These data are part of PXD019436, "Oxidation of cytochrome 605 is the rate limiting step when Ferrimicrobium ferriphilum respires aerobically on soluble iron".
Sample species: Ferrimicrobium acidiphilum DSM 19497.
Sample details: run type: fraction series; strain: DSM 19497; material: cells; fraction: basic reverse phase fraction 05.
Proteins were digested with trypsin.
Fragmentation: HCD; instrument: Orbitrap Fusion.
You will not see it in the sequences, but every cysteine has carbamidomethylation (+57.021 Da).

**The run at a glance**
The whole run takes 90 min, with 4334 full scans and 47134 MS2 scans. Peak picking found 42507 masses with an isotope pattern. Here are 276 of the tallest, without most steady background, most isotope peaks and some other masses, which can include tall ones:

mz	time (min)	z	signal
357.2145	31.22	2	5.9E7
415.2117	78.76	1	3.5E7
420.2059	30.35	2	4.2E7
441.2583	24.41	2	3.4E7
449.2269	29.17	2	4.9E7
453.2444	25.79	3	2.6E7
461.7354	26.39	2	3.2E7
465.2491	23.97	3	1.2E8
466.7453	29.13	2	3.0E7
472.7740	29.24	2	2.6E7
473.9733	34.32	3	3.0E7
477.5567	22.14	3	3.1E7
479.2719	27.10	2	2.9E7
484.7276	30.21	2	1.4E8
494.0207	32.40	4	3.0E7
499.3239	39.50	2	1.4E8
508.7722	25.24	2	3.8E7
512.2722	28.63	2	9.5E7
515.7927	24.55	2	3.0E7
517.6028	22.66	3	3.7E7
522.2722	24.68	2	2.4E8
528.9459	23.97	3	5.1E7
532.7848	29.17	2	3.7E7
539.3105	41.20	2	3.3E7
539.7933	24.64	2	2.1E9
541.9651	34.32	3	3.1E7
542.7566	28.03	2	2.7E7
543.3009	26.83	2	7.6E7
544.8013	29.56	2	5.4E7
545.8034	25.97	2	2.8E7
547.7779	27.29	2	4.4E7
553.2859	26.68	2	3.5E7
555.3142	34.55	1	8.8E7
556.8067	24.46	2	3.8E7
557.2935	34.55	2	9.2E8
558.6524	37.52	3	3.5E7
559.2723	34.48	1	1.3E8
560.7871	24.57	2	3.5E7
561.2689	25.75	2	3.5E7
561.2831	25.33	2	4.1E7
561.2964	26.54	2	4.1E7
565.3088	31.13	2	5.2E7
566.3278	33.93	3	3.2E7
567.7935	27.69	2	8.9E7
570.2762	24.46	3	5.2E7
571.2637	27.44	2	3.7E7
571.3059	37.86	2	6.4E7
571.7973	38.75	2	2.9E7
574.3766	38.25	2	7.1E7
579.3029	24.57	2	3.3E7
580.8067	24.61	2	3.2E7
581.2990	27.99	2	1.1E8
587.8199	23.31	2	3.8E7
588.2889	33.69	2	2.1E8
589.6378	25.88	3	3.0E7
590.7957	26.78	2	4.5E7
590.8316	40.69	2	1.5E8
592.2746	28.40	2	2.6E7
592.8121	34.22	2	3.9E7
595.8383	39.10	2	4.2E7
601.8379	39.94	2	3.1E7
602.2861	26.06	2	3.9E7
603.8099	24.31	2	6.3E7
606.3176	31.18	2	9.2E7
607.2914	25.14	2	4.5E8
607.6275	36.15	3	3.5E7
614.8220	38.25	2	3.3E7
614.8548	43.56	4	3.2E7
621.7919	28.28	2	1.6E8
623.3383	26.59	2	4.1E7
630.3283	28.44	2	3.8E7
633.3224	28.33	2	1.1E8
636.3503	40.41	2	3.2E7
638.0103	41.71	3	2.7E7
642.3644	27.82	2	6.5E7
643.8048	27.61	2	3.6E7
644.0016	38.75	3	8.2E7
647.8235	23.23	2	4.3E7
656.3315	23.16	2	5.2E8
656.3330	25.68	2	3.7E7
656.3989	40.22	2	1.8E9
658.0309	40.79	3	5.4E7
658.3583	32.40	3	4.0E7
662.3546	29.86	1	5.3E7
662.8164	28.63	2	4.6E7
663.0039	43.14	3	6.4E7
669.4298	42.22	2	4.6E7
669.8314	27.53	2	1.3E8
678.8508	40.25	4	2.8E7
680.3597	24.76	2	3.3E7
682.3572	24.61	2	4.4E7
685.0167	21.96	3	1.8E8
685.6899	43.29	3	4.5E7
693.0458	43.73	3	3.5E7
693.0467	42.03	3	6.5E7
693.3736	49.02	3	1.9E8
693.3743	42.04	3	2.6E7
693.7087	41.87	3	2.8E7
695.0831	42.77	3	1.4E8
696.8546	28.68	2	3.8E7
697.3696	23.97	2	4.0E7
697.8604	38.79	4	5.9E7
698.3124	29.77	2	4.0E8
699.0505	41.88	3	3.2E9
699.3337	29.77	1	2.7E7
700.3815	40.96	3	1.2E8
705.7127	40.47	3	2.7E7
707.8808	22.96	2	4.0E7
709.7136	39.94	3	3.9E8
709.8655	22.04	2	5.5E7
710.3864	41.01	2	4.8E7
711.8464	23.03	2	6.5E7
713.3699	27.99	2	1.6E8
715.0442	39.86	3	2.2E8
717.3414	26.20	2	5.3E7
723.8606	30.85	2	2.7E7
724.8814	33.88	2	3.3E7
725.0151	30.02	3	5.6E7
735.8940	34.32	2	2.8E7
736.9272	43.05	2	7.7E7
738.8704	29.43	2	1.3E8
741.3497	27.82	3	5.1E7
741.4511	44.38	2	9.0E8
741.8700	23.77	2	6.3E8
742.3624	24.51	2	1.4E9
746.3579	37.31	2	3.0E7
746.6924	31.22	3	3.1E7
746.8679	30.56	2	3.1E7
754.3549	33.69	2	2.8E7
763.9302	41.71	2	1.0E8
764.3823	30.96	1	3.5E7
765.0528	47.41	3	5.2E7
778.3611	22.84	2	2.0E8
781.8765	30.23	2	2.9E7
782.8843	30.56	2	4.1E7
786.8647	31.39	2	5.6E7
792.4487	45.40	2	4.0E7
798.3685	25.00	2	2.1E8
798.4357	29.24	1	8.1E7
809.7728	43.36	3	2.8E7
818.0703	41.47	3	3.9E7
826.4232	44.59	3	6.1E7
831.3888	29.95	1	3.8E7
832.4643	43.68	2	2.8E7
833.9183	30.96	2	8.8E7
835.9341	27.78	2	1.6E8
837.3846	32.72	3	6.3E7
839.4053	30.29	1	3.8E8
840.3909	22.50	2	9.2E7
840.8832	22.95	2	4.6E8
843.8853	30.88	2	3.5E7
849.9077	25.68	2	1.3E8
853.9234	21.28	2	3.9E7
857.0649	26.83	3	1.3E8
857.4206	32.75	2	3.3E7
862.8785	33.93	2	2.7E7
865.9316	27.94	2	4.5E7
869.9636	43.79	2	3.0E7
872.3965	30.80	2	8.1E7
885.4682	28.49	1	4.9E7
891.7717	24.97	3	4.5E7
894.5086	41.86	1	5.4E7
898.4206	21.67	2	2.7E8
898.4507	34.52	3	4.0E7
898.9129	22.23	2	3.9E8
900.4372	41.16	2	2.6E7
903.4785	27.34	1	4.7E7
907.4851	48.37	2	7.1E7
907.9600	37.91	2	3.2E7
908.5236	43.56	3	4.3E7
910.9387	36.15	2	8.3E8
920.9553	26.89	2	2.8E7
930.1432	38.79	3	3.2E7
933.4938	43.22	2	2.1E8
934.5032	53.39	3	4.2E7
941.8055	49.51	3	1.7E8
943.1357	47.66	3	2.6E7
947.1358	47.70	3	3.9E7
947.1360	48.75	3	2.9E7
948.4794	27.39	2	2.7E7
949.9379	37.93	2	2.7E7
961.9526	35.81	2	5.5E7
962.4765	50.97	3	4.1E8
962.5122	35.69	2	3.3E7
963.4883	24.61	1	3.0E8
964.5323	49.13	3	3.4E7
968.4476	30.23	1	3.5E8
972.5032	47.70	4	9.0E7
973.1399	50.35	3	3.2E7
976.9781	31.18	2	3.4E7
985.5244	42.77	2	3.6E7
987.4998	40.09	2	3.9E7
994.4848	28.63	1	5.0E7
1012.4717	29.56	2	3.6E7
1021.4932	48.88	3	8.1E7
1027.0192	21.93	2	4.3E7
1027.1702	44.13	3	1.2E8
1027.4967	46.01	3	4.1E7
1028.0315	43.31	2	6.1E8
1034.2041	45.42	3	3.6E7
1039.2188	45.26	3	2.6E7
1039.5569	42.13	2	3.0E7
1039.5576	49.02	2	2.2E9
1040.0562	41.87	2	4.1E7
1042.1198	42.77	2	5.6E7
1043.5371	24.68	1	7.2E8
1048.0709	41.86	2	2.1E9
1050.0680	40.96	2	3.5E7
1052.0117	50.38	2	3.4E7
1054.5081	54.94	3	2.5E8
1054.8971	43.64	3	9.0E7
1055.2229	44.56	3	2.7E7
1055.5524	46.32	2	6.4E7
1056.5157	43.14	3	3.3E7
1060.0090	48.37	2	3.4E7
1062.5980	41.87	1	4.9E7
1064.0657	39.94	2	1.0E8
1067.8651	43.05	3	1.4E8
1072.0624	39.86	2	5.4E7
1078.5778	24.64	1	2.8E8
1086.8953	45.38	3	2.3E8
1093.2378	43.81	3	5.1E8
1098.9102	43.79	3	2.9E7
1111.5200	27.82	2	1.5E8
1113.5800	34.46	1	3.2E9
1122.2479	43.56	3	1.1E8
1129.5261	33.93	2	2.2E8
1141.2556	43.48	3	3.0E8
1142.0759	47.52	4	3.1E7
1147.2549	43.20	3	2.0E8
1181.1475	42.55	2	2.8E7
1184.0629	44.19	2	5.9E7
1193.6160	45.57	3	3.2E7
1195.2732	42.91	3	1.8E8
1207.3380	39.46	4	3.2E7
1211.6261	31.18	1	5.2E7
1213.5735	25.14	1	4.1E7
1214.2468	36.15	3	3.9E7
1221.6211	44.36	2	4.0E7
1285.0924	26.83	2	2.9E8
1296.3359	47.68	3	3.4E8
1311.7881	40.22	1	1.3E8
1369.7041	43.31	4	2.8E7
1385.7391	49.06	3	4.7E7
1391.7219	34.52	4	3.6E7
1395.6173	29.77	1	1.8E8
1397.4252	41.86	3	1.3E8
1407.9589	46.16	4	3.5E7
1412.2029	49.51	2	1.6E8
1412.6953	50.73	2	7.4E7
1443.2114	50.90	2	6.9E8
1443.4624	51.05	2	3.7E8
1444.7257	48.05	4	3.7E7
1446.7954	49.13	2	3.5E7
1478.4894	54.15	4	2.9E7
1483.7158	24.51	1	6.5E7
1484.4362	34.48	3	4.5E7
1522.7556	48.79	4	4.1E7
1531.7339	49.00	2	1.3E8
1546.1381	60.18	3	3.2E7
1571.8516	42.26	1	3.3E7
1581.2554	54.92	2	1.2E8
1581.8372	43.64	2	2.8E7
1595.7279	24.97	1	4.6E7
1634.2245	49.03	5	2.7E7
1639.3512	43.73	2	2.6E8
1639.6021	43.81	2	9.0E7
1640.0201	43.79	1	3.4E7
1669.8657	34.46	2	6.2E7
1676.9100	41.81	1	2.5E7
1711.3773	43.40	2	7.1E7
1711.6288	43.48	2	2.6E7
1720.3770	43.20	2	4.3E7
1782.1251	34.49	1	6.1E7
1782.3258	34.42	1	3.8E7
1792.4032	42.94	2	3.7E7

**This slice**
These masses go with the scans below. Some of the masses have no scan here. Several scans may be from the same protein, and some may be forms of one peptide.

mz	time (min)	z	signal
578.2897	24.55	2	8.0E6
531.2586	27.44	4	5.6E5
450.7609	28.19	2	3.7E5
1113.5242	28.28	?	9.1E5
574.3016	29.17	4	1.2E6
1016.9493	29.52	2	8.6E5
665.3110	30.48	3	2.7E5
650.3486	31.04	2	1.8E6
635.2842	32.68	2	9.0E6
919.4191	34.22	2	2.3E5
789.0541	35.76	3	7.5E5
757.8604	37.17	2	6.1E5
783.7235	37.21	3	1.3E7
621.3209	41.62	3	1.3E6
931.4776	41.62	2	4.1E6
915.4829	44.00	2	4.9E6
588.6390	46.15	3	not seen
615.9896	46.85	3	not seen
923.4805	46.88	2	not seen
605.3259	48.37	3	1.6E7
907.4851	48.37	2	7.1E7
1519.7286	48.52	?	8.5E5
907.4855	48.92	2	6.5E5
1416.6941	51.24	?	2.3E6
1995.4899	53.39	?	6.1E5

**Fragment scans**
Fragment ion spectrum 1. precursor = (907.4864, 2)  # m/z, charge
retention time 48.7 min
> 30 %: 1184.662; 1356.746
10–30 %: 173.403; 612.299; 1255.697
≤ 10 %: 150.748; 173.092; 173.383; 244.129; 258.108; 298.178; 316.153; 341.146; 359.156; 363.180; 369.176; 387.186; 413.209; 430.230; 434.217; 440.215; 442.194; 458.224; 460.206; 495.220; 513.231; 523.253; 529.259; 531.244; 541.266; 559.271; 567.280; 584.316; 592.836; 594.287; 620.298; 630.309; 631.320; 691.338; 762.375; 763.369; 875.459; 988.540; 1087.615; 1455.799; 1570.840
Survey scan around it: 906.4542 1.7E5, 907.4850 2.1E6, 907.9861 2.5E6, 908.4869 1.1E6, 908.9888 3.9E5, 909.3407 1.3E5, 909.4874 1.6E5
Peaks accounted for: 363.180 = y3 +MGR, 434.217 = y4 +A, 620.298 = y5 +W, 691.338 = y6 +A, 762.375 = y7 +A, 875.459 = y8 +L, 988.540 = y9 +L, 1087.615 = y10 +V, 1184.662 = y11 +P, 592.836 = y11^2, 1255.697 = y12 +A, 1356.746 = y13 +T, 1455.799 = y14 +V, 1570.840 = y15 +D, 173.092 = b2 +TA, 244.129 = b3 +A, 359.156 = b4 +D, 458.224 = b5 +V, 559.271 = b6 +T, 630.309 = b7 +A, 584.316 = y11-NH3^2, 341.146 = b4-H2O, 440.215 = b5-H2O, 541.266 = b6-H2O, 612.299 = b7-H2O, 430.230 = a5, 258.108 = int. AAD, 316.153 = int. DVT, 387.186 = int. ADVT
What it could be:
1) TAADVTAPVLLAAWAMGR - secure

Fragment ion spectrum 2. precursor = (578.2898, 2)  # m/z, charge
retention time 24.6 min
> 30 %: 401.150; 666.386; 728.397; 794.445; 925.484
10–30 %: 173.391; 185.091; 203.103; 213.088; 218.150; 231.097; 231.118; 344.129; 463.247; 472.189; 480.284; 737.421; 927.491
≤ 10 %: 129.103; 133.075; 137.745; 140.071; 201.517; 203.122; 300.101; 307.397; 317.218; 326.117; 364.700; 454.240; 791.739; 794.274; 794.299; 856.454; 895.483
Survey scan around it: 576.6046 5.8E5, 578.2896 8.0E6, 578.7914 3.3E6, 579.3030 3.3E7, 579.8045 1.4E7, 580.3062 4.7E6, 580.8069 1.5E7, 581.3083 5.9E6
Peaks accounted for: 218.150 = y2 +AK, 317.218 = y3 +V, 480.284 = y4 +Y, 666.386 = y6 +SV, 737.421 = y7 +A, 794.445 = y8 +G, 925.484 = y9 +M, 463.247 = y9^2, 231.097 = b2 +ET, 129.103 = y1-H2O, 454.240 = y9-H2O^2, 213.088 = b2-H2O, 344.129 = b3-H2O, 401.150 = b4-H2O, 472.189 = b5-H2O, 203.103 = a2
What it could be:
1) ETMGASVYVAK - secure

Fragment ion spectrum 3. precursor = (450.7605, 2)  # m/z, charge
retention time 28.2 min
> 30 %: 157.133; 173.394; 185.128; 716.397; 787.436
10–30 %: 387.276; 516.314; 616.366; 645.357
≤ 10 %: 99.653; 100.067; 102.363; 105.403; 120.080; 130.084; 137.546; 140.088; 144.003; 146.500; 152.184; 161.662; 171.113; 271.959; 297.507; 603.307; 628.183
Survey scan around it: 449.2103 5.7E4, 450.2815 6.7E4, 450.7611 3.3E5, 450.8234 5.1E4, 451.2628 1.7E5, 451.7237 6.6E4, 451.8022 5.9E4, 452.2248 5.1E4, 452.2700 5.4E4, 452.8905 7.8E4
Peaks accounted for: 387.276 = y3 +VRI, 516.314 = y4 +E, 645.357 = y5 +E, 716.397 = y6 +A, 787.436 = y7 +A, 185.128 = b2 +LA, 157.133 = a2
What it could be:
1) LAAEEVRI - secure

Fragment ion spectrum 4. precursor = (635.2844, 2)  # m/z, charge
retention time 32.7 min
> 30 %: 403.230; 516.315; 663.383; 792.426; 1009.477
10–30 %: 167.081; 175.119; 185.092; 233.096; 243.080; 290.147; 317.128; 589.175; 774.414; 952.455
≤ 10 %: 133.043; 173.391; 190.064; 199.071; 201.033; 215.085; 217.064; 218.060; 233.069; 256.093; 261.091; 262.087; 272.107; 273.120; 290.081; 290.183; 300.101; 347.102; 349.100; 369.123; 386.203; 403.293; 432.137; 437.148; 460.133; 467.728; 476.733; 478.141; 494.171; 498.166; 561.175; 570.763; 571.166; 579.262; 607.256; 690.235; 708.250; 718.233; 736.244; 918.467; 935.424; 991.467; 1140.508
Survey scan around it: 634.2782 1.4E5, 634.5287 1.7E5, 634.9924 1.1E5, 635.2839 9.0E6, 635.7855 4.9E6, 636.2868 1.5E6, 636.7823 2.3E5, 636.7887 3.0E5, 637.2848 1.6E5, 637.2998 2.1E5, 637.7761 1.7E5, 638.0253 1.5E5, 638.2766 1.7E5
Peaks accounted for: 175.119 = y1 +R, 290.147 = y2 +D, 403.230 = y3 +I, 516.315 = y4 +I, 663.383 = y5 +F, 792.426 = y6 +E, 952.455 = y7 +C, 476.733 = y7^2, 1009.477 = y8 +G, 1140.508 = y9 +M, 570.763 = y9^2, 261.091 = b2 +EM, 478.141 = b4 +GC, 273.120 = y2-NH3, 386.203 = y3-NH3, 774.414 = y6-H2O, 935.424 = y7-NH3, 467.728 = y7-H2O^2, 991.467 = y8-H2O, 243.080 = b2-H2O, 300.101 = b3-H2O, 460.133 = b4-H2O, 589.175 = b5-H2O, 736.244 = b6-H2O, 233.096 = a2, 190.064 = int. GC-CO, 218.060 = int. GC, 262.087 = int. CE-CO, 290.081 = int. CE, 347.102 = int. GCE, 349.100 = int. MGC, 437.148 = int. CEF, 494.171 = int. GCEF, 133.043 = Imm-C(cam)
What it could be:
1) EMGCEFIIDR - secure

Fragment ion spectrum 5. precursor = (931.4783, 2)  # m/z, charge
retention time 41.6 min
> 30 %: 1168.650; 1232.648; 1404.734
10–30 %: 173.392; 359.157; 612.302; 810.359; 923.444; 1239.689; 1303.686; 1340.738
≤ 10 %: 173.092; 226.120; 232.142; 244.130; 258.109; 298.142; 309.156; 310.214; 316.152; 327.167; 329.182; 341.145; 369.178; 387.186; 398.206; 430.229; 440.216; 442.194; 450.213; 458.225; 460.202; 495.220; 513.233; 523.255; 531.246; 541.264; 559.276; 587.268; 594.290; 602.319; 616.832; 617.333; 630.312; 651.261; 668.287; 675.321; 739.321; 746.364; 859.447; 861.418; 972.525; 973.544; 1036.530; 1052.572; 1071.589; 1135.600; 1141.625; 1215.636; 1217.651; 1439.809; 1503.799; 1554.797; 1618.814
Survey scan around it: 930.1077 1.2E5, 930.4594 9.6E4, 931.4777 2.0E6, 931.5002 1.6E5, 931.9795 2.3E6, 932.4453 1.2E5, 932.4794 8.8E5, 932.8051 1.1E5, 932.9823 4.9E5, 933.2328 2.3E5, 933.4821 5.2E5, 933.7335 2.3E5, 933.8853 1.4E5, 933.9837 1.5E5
Against scan 1, the neutral mass is about 47.98 Da heavier. The peaks in common include that scan's b2, b3, b4, b5, b6 and b7. Moved by the same mass: that scan's y5 to 668.287, y6 to 739.321, y7 to 810.359, y8 to 923.444, y9 to 1036.530.
Peaks accounted for: 232.142 = y2 +GR, 450.213 = y4 +AM(ox), 668.287 = y5 +W(diox), 739.321 = y6 +A, 810.359 = y7 +A, 923.444 = y8 +L, 1036.530 = y9 +L, 1135.600 = y10 +V, 1232.648 = y11 +P, 616.832 = y11^2, 1303.686 = y12 +A, 1404.734 = y13 +T, 1503.799 = y14 +V, 1618.814 = y15 +D, 173.092 = b2 +TA, 244.130 = b3 +A, 359.157 = b4 +D, 458.225 = b5 +V, 559.276 = b6 +T, 630.312 = b7 +A, 651.261 = y5-NH3, 675.321 = y6-CH4SO, 746.364 = y7-CH4SO, 859.447 = y8-CH4SO, 972.525 = y9-CH4SO, 1168.650 = y11-CH4SO, 1215.636 = y11-NH3, 1239.689 = y12-CH4SO, 1340.738 = y13-CH4SO, 1439.809 = y14-CH4SO, 226.120 = b3-H2O, 341.145 = b4-H2O, 440.216 = b5-H2O, 541.264 = b6-H2O, 612.302 = b7-H2O, 430.229 = a5, 602.319 = a7, 258.109 = int. AAD, 298.142 = int. DVT-H2O, 310.214 = int. PVL, 316.152 = int. DVT, 387.186 = int. ADVT, 617.333 = y11^2 isotope
What it could be:
1) TAADVTAPVLLAAW(diox)AM(ox)GR - probable

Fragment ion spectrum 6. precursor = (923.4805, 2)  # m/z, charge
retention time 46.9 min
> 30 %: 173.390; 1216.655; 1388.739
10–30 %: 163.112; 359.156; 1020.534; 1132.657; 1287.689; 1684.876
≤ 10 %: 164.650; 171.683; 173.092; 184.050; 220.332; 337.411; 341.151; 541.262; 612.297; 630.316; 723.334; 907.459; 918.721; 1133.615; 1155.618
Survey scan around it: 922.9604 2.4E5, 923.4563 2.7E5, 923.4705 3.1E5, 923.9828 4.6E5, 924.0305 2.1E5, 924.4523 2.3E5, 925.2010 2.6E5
Peaks accounted for: 723.334 = y6, 907.459 = y8 +LA, 1020.534 = y9 +L, 1216.655 = y11 +PV, 1287.689 = y12 +A, 1388.739 = y13 +T, 173.092 = b2 +TA, 359.156 = b4 +AD, 630.316 = b7 +VTA, 341.151 = b4-H2O, 541.262 = b6-H2O, 612.297 = b7-H2O
What it could be:
1) TAADVTAPVLLAAW(ox)AM(ox)GR - outside chance

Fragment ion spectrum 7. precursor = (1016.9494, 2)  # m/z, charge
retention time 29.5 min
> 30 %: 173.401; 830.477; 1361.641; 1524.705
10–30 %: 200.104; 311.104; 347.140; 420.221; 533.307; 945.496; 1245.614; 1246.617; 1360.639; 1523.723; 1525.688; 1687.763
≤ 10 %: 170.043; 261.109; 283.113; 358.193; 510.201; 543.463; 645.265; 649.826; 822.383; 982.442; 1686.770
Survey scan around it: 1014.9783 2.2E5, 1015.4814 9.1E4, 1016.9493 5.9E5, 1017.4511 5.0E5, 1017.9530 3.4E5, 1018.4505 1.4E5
Peaks accounted for: 420.221 = y4, 533.307 = y5 +I, 830.477 = y8 +PSI, 945.496 = y9 +D, 1245.614 = y12 +NDA, 1360.639 = y13 +D, 1686.770 = y15 +YY, 200.104 = b2 +AQ, 347.140 = b3 +M(ox), 510.201 = b4 +Y, 1246.617 = y12 isotope, 1361.641 = y13 isotope
What it could be:
1) AQM(ox)YYDNDADPSIISGTR - secure

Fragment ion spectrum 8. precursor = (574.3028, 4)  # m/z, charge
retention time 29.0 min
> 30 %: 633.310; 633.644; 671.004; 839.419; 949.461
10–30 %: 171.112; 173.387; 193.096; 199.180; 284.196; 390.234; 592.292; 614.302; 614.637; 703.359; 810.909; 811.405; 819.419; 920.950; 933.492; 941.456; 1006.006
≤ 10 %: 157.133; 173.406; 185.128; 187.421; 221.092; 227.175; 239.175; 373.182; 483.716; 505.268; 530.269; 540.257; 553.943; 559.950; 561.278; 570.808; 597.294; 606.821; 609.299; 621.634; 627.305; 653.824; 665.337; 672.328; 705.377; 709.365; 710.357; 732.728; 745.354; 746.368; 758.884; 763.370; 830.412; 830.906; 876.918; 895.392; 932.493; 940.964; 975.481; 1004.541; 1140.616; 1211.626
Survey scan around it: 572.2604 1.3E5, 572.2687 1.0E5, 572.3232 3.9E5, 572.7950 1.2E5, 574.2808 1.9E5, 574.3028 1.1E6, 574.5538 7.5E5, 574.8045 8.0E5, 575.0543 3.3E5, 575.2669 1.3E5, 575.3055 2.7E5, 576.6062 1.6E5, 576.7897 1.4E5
Peaks accounted for: 390.234 = y4, 505.268 = y5 +D, 592.292 = y6 +S, 705.377 = y7 +L, 819.419 = y8 +N, 932.493 = y9 +L, 1140.616 = y11 +HA, 570.808 = y11^2, 1211.626 = y12 +A, 703.359 = y14^2 +GH, 810.909 = y16^2 +SQ, 839.419 = y17^2 +G, 559.950 = y17^3, 920.950 = y18^2 +Y, 614.302 = y18^3, 949.461 = y19^2 +G, 633.310 = y19^3, 1006.006 = y20^2 +I, 671.004 = y20^3, 171.112 = b2 +VA, 284.196 = b3 +I, 758.884 = y15-NH3^2, 830.412 = y17-H2O^2, 830.906 = y17-NH3^2, 157.133 = int. AI-CO, 185.128 = int. AI, 193.096 = int. GY-CO, 199.180 = int. II-CO, 221.092 = int. GY, 227.175 = int. II, 614.637 = y18^3 isotope, 633.644 = y19^3 isotope, 811.405 = y16^2 isotope
What it could be:
1) VAIIGYGSQGHAHALNLSDSGVK - secure

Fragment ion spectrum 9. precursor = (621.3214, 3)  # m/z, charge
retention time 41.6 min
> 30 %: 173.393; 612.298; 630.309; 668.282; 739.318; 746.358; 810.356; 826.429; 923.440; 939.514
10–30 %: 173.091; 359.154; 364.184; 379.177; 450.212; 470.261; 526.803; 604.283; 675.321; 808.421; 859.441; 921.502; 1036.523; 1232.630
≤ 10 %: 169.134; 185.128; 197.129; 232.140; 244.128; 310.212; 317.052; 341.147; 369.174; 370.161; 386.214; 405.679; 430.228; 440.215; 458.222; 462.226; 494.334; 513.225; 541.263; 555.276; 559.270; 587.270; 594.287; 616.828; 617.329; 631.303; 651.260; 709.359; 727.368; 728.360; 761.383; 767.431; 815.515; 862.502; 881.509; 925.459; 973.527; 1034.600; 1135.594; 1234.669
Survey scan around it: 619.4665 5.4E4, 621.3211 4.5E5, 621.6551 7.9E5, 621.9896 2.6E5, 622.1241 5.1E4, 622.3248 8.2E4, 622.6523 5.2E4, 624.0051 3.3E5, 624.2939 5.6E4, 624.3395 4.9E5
The same neutral mass as scan 5, in a different charge state and at about the same time. The peaks in common include scan 5's y5, y6, y7, y8, y9, y10, y11 and y11^2.
Peaks accounted for: 232.140 = y2 +GR, 379.177 = y3 +M(ox), 450.212 = y4 +A, 668.282 = y5 +W(diox), 739.318 = y6 +A, 370.161 = y6^2, 810.356 = y7 +A, 405.679 = y7^2, 923.440 = y8 +L, 462.226 = y8^2, 1036.523 = y9 +L, 1135.594 = y10 +V, 1232.630 = y11 +P, 616.828 = y11^2, 173.091 = b2 +TA, 244.128 = b3 +A, 359.154 = b4 +D, 458.222 = b5 +V, 559.270 = b6 +T, 630.309 = b7 +A, 727.368 = b8 +P, 826.429 = b9 +V, 939.514 = b10 +L, 386.214 = y4-CH4SO, 604.283 = y5-CH4SO, 651.260 = y5-NH3, 675.321 = y6-CH4SO, 746.358 = y7-CH4SO, 859.441 = y8-CH4SO, 341.147 = b4-H2O, 440.215 = b5-H2O, 541.263 = b6-H2O, 612.298 = b7-H2O, 709.359 = b8-H2O, 808.421 = b9-H2O, 921.502 = b10-H2O, 1034.600 = b11-H2O, 430.228 = a5, 169.134 = int. PV-CO, 185.128 = int. LA, 197.129 = int. PV, 310.212 = int. PVL, 494.334 = int. PVLLA, 617.329 = y11^2 isotope
What it could be:
1) TAADVTAPVLLAAW(diox)AM(ox)GR - probable

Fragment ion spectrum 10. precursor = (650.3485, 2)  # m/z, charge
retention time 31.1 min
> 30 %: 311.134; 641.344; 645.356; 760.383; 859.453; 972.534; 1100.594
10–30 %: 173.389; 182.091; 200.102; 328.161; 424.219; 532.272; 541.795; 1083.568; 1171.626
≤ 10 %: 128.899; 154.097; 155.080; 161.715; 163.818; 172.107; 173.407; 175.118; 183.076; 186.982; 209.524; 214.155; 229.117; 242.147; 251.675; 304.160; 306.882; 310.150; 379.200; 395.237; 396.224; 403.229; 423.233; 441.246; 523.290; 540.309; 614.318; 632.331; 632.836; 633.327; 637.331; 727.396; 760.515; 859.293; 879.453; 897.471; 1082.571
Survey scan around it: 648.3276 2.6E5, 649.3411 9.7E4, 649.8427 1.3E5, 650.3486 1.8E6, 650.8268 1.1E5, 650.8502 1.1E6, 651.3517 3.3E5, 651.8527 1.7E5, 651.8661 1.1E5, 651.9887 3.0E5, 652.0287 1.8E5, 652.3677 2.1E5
Peaks accounted for: 175.118 = y1 +R, 304.160 = y2 +E, 403.229 = y3 +V, 532.272 = y4 +E, 645.356 = y5 +L, 760.383 = y6 +D, 859.453 = y7 +V, 972.534 = y8 +L, 1100.594 = y9 +Q, 1171.626 = y10 +A, 200.102 = b2 +QA, 328.161 = b3 +Q, 441.246 = b4 +L, 540.309 = b5 +V, 897.471 = b8 +DLE, 1082.571 = y9-H2O, 1083.568 = y9-NH3, 541.795 = y9-H2O^2, 182.091 = b2-H2O, 183.076 = b2-NH3, 310.150 = b3-H2O, 311.134 = b3-NH3, 423.233 = b4-H2O, 424.219 = b4-NH3, 523.290 = b5-NH3, 637.331 = b6-H2O, 879.453 = b8-H2O, 172.107 = a2, 641.344 = precursor-H2O^2, 229.117 = int. DL
What it could be:
1) QAQLVDLEVER - secure

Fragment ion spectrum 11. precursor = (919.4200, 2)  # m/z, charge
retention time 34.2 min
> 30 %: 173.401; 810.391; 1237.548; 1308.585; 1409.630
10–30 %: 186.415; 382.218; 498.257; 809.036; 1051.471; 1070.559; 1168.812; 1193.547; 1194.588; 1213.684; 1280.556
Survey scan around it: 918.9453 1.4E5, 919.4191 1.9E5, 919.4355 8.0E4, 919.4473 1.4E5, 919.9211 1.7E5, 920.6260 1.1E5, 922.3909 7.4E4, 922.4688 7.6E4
Peaks accounted for: 1237.548 = y11, 1308.585 = y12 +A, 1409.630 = y13 +T, 810.391 = y15^2 +PL, 498.257 = int. PLTAD
What it could be:
1) SMPLTADAESEMLASER - probable

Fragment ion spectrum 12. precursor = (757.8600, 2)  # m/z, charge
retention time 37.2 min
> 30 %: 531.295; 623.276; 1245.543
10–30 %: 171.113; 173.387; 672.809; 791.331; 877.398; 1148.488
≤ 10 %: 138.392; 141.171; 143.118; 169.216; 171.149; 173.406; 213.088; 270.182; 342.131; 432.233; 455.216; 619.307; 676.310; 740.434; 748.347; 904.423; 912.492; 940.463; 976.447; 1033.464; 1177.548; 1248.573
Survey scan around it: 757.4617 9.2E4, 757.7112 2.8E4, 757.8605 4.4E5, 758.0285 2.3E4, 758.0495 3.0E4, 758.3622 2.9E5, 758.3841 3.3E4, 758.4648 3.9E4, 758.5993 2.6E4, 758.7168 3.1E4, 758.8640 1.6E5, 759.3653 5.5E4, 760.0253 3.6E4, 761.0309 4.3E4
Peaks accounted for: 432.233 = y3 +WAR, 676.310 = y5 +ED, 791.331 = y6 +N(deam), 904.423 = y7 +L, 1033.464 = y8 +E, 1148.488 = y9 +D, 1245.543 = y10 +P, 623.276 = y10^2, 672.809 = y11^2 +V, 171.113 = b2 +GI, 270.182 = b3 +V, 143.118 = a2, 213.088 = int. PD, 342.131 = int. PDE, 455.216 = int. PDEL
What it could be:
1) GIVPDELN(deam)EDWAR - secure

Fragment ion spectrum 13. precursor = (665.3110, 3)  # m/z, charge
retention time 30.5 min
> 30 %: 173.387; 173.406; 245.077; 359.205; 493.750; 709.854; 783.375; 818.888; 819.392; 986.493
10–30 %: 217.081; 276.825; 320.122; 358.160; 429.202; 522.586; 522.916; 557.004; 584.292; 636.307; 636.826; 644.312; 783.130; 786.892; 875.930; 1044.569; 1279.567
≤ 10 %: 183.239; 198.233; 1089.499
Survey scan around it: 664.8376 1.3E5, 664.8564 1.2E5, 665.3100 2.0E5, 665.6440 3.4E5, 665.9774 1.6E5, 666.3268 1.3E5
Peaks accounted for: 359.205 = y3 +PSR, 986.493 = y9, 493.750 = y9^2, 636.307 = y12^2 +DGI, 709.854 = y13^2 +F, 783.375 = y14^2 +M(ox), 818.888 = y15^2 +A, 245.077 = b2 +DE, 358.160 = b3 +I, 429.202 = b4 +A, 786.892 = y15-CH4SO^2, 217.081 = a2, 320.122 = int. FDG, 819.392 = y15^2 isotope
What it could be:
1) DEIAM(ox)FDGIPSAEKDPSR - probable

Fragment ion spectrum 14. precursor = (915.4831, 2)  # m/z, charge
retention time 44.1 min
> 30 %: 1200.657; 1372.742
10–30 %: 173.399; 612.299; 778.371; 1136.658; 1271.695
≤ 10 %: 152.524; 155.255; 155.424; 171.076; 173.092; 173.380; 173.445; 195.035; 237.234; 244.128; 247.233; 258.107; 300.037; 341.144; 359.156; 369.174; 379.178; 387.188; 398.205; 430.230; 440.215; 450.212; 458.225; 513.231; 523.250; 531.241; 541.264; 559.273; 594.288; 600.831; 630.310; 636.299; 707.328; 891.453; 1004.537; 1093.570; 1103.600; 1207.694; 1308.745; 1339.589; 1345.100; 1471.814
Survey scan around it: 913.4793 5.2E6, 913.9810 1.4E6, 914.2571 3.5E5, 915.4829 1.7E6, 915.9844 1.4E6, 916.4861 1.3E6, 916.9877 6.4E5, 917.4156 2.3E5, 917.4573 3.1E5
Relative to scan 1, this peptide measures about 15.99 Da heavier. Recurring here: scan 1's b2, b3, b4, b5, b6 and b7. Shifted by that mass: scan 1's y3 to 379.178, y4 to 450.212, y5 to 636.299, y6 to 707.328, y7 to 778.371.
Peaks accounted for: 379.178 = y3 +M(ox)GR, 450.212 = y4 +A, 636.299 = y5 +W, 707.328 = y6 +A, 778.371 = y7 +A, 891.453 = y8 +L, 1004.537 = y9 +L, 1103.600 = y10 +V, 1200.657 = y11 +P, 600.831 = y11^2, 1271.695 = y12 +A, 1372.742 = y13 +T, 1471.814 = y14 +V, 173.092 = b2 +TA, 244.128 = b3 +A, 359.156 = b4 +D, 458.225 = b5 +V, 559.273 = b6 +T, 630.310 = b7 +A, 1136.658 = y11-CH4SO, 1207.694 = y12-CH4SO, 1308.745 = y13-CH4SO, 341.144 = b4-H2O, 440.215 = b5-H2O, 541.264 = b6-H2O, 612.299 = b7-H2O, 430.230 = a5, 258.107 = int. AAD, 387.188 = int. ADVT
What it could be:
1) TAADVTAPVLLAAWAM(ox)GR - secure

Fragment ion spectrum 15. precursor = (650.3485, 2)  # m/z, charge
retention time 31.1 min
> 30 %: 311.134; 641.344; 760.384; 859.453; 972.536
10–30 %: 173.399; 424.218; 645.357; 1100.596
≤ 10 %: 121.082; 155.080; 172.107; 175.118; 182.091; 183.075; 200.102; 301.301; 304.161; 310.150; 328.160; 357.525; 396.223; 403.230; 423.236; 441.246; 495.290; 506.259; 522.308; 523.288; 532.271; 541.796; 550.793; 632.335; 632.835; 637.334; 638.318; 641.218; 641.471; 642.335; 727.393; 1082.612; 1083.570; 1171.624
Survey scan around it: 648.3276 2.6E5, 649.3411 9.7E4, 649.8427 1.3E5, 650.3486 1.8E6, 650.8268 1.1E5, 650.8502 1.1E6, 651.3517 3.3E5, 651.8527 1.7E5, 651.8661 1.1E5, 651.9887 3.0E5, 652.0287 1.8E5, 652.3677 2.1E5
The same precursor as scan 10 and at about the same time. The peaks in common include scan 10's y3, y4, y5, y6, y7, y8, y9 and y10.
Peaks accounted for: 175.118 = y1 +R, 304.161 = y2 +E, 403.230 = y3 +V, 532.271 = y4 +E, 645.357 = y5 +L, 760.384 = y6 +D, 859.453 = y7 +V, 972.536 = y8 +L, 1100.596 = y9 +Q, 550.793 = y9^2, 1171.624 = y10 +A, 200.102 = b2 +QA, 328.160 = b3 +Q, 441.246 = b4 +L, 1083.570 = y9-NH3, 541.796 = y9-H2O^2, 182.091 = b2-H2O, 183.075 = b2-NH3, 310.150 = b3-H2O, 311.134 = b3-NH3, 423.236 = b4-H2O, 424.218 = b4-NH3, 522.308 = b5-H2O, 523.288 = b5-NH3, 637.334 = b6-H2O, 638.318 = b6-NH3, 172.107 = a2, 641.344 = precursor-H2O^2
What it could be:
1) QAQLVDLEVER - secure

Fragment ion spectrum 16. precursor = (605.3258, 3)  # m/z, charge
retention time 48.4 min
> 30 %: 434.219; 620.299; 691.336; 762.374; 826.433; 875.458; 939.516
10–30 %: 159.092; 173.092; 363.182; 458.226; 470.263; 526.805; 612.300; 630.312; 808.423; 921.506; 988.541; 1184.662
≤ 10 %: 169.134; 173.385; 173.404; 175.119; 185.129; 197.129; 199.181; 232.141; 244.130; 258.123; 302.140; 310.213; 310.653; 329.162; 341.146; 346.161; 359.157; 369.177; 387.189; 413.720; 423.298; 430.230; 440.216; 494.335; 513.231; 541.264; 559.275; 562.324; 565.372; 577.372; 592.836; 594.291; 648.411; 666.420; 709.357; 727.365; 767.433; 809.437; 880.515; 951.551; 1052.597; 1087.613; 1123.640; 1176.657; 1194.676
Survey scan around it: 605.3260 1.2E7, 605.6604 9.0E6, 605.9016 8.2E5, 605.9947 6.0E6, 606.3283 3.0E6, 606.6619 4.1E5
Same neutral mass as scan 1, at another charge and at about the same time. The peaks in common include that scan's y5, y6, y7, y8, y9, y10, y11 and y11^2.
Peaks accounted for: 175.119 = y1 +R, 232.141 = y2 +G, 363.182 = y3 +M, 434.219 = y4 +A, 620.299 = y5 +W, 310.653 = y5^2, 691.336 = y6 +A, 762.374 = y7 +A, 875.458 = y8 +L, 988.541 = y9 +L, 1087.613 = y10 +V, 1184.662 = y11 +P, 592.836 = y11^2, 173.092 = b2 +TA, 244.130 = b3 +A, 359.157 = b4 +D, 458.226 = b5 +V, 559.275 = b6 +T, 630.312 = b7 +A, 727.365 = b8 +P, 826.433 = b9 +V, 939.516 = b10 +L, 1052.597 = b11 +L, 1123.640 = b12 +A, 1194.676 = b13 +A, 302.140 = y5-NH3^2, 341.146 = b4-H2O, 440.216 = b5-H2O, 541.264 = b6-H2O, 612.300 = b7-H2O, 709.357 = b8-H2O, 808.423 = b9-H2O, 921.506 = b10-H2O, 1176.657 = b13-H2O, 430.230 = a5, 169.134 = int. PV-CO, 185.129 = int. LA, 197.129 = int. PV, 258.123 = int. AW, 310.213 = int. PVL, 329.162 = int. AAW, 387.189 = int. ADVT, 423.298 = int. PVLL, 494.335 = int. PVLLA, 565.372 = int. PVLLAA, 159.092 = Imm-W
What it could be:
1) TAADVTAPVLLAAWAMGR - secure

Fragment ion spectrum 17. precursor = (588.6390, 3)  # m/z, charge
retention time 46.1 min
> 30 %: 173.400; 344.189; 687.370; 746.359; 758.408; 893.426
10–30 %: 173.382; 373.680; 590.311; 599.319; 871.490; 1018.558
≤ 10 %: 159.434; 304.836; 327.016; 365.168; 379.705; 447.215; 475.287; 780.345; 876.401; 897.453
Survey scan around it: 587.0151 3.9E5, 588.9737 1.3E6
Peaks accounted for: 475.287 = y4, 590.311 = y5 +D, 687.370 = y6 +P, 344.189 = y6^2, 758.408 = y7 +A, 379.705 = y7^2, 871.490 = y8 +L, 1018.558 = y9 +F, 599.319 = b5, 746.359 = b6 +M(ox), 893.426 = b7 +F
What it could be:
1) WADLIM(ox)FLAPDTVQK - secure

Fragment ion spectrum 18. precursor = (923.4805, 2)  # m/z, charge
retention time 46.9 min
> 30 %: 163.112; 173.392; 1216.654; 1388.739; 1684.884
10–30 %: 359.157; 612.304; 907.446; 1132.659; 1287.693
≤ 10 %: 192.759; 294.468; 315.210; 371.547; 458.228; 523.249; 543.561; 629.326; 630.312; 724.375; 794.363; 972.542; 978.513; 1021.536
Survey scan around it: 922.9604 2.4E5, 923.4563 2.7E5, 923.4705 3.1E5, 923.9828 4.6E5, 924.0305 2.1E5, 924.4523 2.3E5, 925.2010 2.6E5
Peaks accounted for: 794.363 = y7, 907.446 = y8 +L, 1216.654 = y11 +PVL, 1287.693 = y12 +A, 1388.739 = y13 +T, 359.157 = b4, 458.228 = b5 +V, 630.312 = b7 +TA, 612.304 = b7-H2O
What it could be:
1) TAADVTAPVLLAAW(ox)AM(ox)GR - outside chance

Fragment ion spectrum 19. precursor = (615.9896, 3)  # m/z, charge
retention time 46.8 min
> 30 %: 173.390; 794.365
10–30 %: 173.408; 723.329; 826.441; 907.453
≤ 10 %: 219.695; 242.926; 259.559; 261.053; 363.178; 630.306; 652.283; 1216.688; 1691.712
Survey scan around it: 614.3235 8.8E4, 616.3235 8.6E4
Peaks accounted for: 363.178 = y3 +MGR, 652.283 = y5 +W(diox)A, 723.329 = y6 +A, 794.365 = y7 +A, 907.453 = y8 +L, 630.306 = b7, 826.441 = b9 +PV
What it could be:
1) TAADVTAPVLLAAW(diox)AMGR - outside chance

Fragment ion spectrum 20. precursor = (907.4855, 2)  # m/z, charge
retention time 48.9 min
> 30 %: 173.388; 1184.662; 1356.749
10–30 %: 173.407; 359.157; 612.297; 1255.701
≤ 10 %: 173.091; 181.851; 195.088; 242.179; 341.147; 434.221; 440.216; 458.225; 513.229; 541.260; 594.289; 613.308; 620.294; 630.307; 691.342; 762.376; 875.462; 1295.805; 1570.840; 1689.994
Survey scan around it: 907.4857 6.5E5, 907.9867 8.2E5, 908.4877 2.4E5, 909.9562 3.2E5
Same neutral mass as scan 16, in a different charge state. The peaks in common include that scan's b5, b7, y4, y5, y6, y7, y8 and y11.
Peaks accounted for: 434.221 = y4, 620.294 = y5 +W, 691.342 = y6 +A, 762.376 = y7 +A, 875.462 = y8 +L, 1184.662 = y11 +PVL, 1255.701 = y12 +A, 1356.749 = y13 +T, 1570.840 = y15 +DV, 173.091 = b2 +TA, 359.157 = b4 +AD, 458.225 = b5 +V, 630.307 = b7 +TA, 341.147 = b4-H2O, 440.216 = b5-H2O, 541.260 = b6-H2O, 612.297 = b7-H2O
What it could be:
1) TAADVTAPVLLAAWAMGR - secure

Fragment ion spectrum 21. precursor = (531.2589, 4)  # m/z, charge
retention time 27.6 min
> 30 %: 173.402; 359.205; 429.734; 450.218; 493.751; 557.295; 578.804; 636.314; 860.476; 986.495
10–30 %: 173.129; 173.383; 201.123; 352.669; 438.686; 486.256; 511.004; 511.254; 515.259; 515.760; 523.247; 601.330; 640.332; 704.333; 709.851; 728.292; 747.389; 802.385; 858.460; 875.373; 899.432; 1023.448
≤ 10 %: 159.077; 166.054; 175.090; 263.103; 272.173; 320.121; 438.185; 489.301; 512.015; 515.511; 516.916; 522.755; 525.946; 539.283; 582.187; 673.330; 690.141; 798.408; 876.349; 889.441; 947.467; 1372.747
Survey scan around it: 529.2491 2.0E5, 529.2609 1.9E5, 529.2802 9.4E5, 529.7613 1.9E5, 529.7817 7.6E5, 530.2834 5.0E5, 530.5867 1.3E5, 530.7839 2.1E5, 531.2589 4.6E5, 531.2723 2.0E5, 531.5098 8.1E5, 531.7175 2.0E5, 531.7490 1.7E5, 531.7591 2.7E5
Against scan 13, the neutral mass is about 128.10 Da heavier. The peaks in common include that scan's y3, y9, y9^2, y12^2 and y13^2. Moved by the same mass: scan 13's b3 to 486.256 (b4 here), b4 to 557.295 (b5 here).
Peaks accounted for: 359.205 = y3 +PSR, 889.441 = y8, 986.495 = y9 +P, 493.751 = y9^2, 578.804 = y11^2 +GI, 636.314 = y12^2 +D, 709.851 = y13^2 +F, 486.256 = b4, 557.295 = b5 +A, 704.333 = b6 +M(ox), 352.669 = b6^2, 1023.448 = b9 +FDG, 539.283 = b5-H2O, 640.332 = b6-CH4SO, 515.259 = precursor-CH4SO^4, 159.077 = int. SA, 263.103 = int. FD, 515.511 = precursor-CH4SO^4 isotope, 515.760 = precursor-CH4SO^4 2nd isotope
What it could be:
1) KDEIAM(ox)FDGIPSAEKDPSR - secure

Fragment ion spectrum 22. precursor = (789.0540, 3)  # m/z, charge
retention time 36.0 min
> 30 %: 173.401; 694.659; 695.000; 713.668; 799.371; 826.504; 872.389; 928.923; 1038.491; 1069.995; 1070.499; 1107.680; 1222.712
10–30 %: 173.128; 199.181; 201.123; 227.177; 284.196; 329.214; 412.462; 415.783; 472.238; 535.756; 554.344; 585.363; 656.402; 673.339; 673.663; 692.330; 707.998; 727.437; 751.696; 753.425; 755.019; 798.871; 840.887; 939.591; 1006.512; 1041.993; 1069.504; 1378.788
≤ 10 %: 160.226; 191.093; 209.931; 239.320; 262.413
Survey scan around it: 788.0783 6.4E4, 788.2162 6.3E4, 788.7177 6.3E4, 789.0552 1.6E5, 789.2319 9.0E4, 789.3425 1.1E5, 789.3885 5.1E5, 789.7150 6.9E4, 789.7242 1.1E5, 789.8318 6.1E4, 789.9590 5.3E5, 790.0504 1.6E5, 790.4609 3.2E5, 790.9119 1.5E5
Peaks accounted for: 872.389 = y7, 1070.499 = y9 +PT, 535.756 = y9^2, 798.871 = y15^2, 928.923 = y17^2 +LM(ox), 694.659 = y19^3 +PQ, 1069.995 = y20^2 +G, 713.668 = y20^3, 227.177 = b2 +LL, 284.196 = b3 +G, 199.181 = a2, 799.371 = y15^2 isotope
What it could be:
1) LLGPQLM(ox)FAGGGHPTTAWYGM(ox)K - probable

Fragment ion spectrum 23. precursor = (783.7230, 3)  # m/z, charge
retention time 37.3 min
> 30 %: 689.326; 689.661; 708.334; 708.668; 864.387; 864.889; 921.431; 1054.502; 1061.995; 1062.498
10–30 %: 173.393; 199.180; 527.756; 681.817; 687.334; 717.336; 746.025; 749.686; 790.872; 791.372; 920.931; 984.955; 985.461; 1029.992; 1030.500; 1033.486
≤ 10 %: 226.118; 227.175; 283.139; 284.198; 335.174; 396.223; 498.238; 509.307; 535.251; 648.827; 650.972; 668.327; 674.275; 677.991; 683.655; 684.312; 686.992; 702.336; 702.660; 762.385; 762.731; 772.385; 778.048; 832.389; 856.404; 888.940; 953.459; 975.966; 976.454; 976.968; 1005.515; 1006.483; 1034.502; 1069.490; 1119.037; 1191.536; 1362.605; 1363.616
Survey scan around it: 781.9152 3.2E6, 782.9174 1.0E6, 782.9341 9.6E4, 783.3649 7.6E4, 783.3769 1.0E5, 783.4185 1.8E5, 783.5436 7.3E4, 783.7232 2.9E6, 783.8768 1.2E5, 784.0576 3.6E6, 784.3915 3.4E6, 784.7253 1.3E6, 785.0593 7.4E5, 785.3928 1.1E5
Against scan 22, the neutral mass is about 15.99 Da lighter. The peaks in common include scan 22's b2 and b3. Shifted by that mass, divided by the ion's charge: that scan's y7 to 856.404, y9 to 1054.502, y9^2 to 527.756, y15^2 to 790.872, y17^2 to 920.931.
Peaks accounted for: 335.174 = y3 +GMK, 498.238 = y4 +Y, 684.312 = y5 +W, 856.404 = y7 +TA, 1054.502 = y9 +PT, 527.756 = y9^2, 681.817 = y13^2, 717.336 = y14^2 +A, 790.872 = y15^2 +F, 864.387 = y16^2 +M(ox), 920.931 = y17^2 +L, 984.955 = y18^2 +Q, 1033.486 = y19^2 +P, 689.326 = y19^3, 1061.995 = y20^2 +G, 746.025 = y21^3 +L, 227.175 = b2 +LL, 284.198 = b3 +G, 509.307 = b5 +PQ, 708.334 = y14-H2O^2, 832.389 = y16-CH4SO^2, 976.454 = y18-NH3^2, 1029.992 = y20-CH4SO^2, 199.180 = a2, 762.385 = precursor-CH4SO^3, 778.048 = precursor-NH3^3, 283.139 = int. GPQ, 396.223 = int. LGPQ, 689.661 = y19^3 isotope, 791.372 = y15^2 isotope, 864.889 = y16^2 isotope, 921.431 = y17^2 isotope, 985.461 = y18^2 isotope, 1030.500 = y20-CH4SO^2 isotope, 1062.498 = y20^2 isotope
What it could be:
1) LLGPQLM(ox)FAGGGHPTTAWYGMK - secure

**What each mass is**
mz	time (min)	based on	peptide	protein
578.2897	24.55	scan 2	ETMGASVYVAK	ccr
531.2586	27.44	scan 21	KDEIAM(ox)FDGIPSAEKDPSR	ccr
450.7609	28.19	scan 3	LAAEEVRI	ccmC
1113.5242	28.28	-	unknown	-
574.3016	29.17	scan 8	VAIIGYGSQGHAHALNLSDSGVK	ilvC
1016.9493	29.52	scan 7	AQM(ox)YYDNDADPSIISGTR	ilvC
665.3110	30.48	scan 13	DEIAM(ox)FDGIPSAEKDPSR	ccr
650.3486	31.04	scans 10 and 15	QAQLVDLEVER	ccmC
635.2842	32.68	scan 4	EMGCEFIIDR	ccr
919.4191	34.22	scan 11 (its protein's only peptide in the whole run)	SMPLTADAESEMLASER	rny (rests on one peptide)
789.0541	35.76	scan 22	LLGPQLM(ox)FAGGGHPTTAWYGM(ox)K	lgt
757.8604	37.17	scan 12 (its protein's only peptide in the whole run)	GIVPDELN(deam)EDWAR	algC (rests on one peptide)
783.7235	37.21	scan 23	LLGPQLM(ox)FAGGGHPTTAWYGMK	lgt
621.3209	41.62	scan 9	TAADVTAPVLLAAW(diox)AM(ox)GR	lgt
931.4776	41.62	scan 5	TAADVTAPVLLAAW(diox)AM(ox)GR	lgt
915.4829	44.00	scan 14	TAADVTAPVLLAAWAM(ox)GR	lgt
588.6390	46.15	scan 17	WADLIM(ox)FLAPDTVQK	ilvC
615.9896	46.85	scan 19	TAADVTAPVLLAAW(diox)AMGR (only a guess)	lgt, if the peptide is right
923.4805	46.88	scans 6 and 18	TAADVTAPVLLAAW(ox)AM(ox)GR (only a guess)	lgt, if the peptide is right
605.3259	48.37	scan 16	TAADVTAPVLLAAWAMGR	lgt
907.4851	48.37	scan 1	TAADVTAPVLLAAWAMGR	lgt
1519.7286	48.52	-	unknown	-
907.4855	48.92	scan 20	TAADVTAPVLLAAWAMGR	lgt
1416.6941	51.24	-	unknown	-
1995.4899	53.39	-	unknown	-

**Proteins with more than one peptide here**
- Scans 1, 5, 9, 14, 16, 20, 22 and 23: 2 peptides of Prolipoprotein diacylglyceryl transferase (lgt, A0A0D8FWM8). These scans cover residues 117-156 of its 270 residues. Scans 6, 18 and 19 may belong here too.
- Scans 2, 4, 13 and 21: 4 peptides of Crotonyl-CoA reductase (ccr, A0A0D8FTF6). These scans cover residues 34-52, 268-277 and 321-331 of its 454 residues.
- Scans 3, 10 and 15: 2 peptides of Heme exporter protein C (ccmC, A0A0D8FSX3). These scans cover residues 219-229 and 235-242 of its 242 residues.
- Scans 7, 8 and 17: 3 peptides of Ketol-acid reductoisomerase (NADP(+)) (ilvC, A0A0D8FW30). These scans cover residues 2-42 and 73-87 of its 340 residues.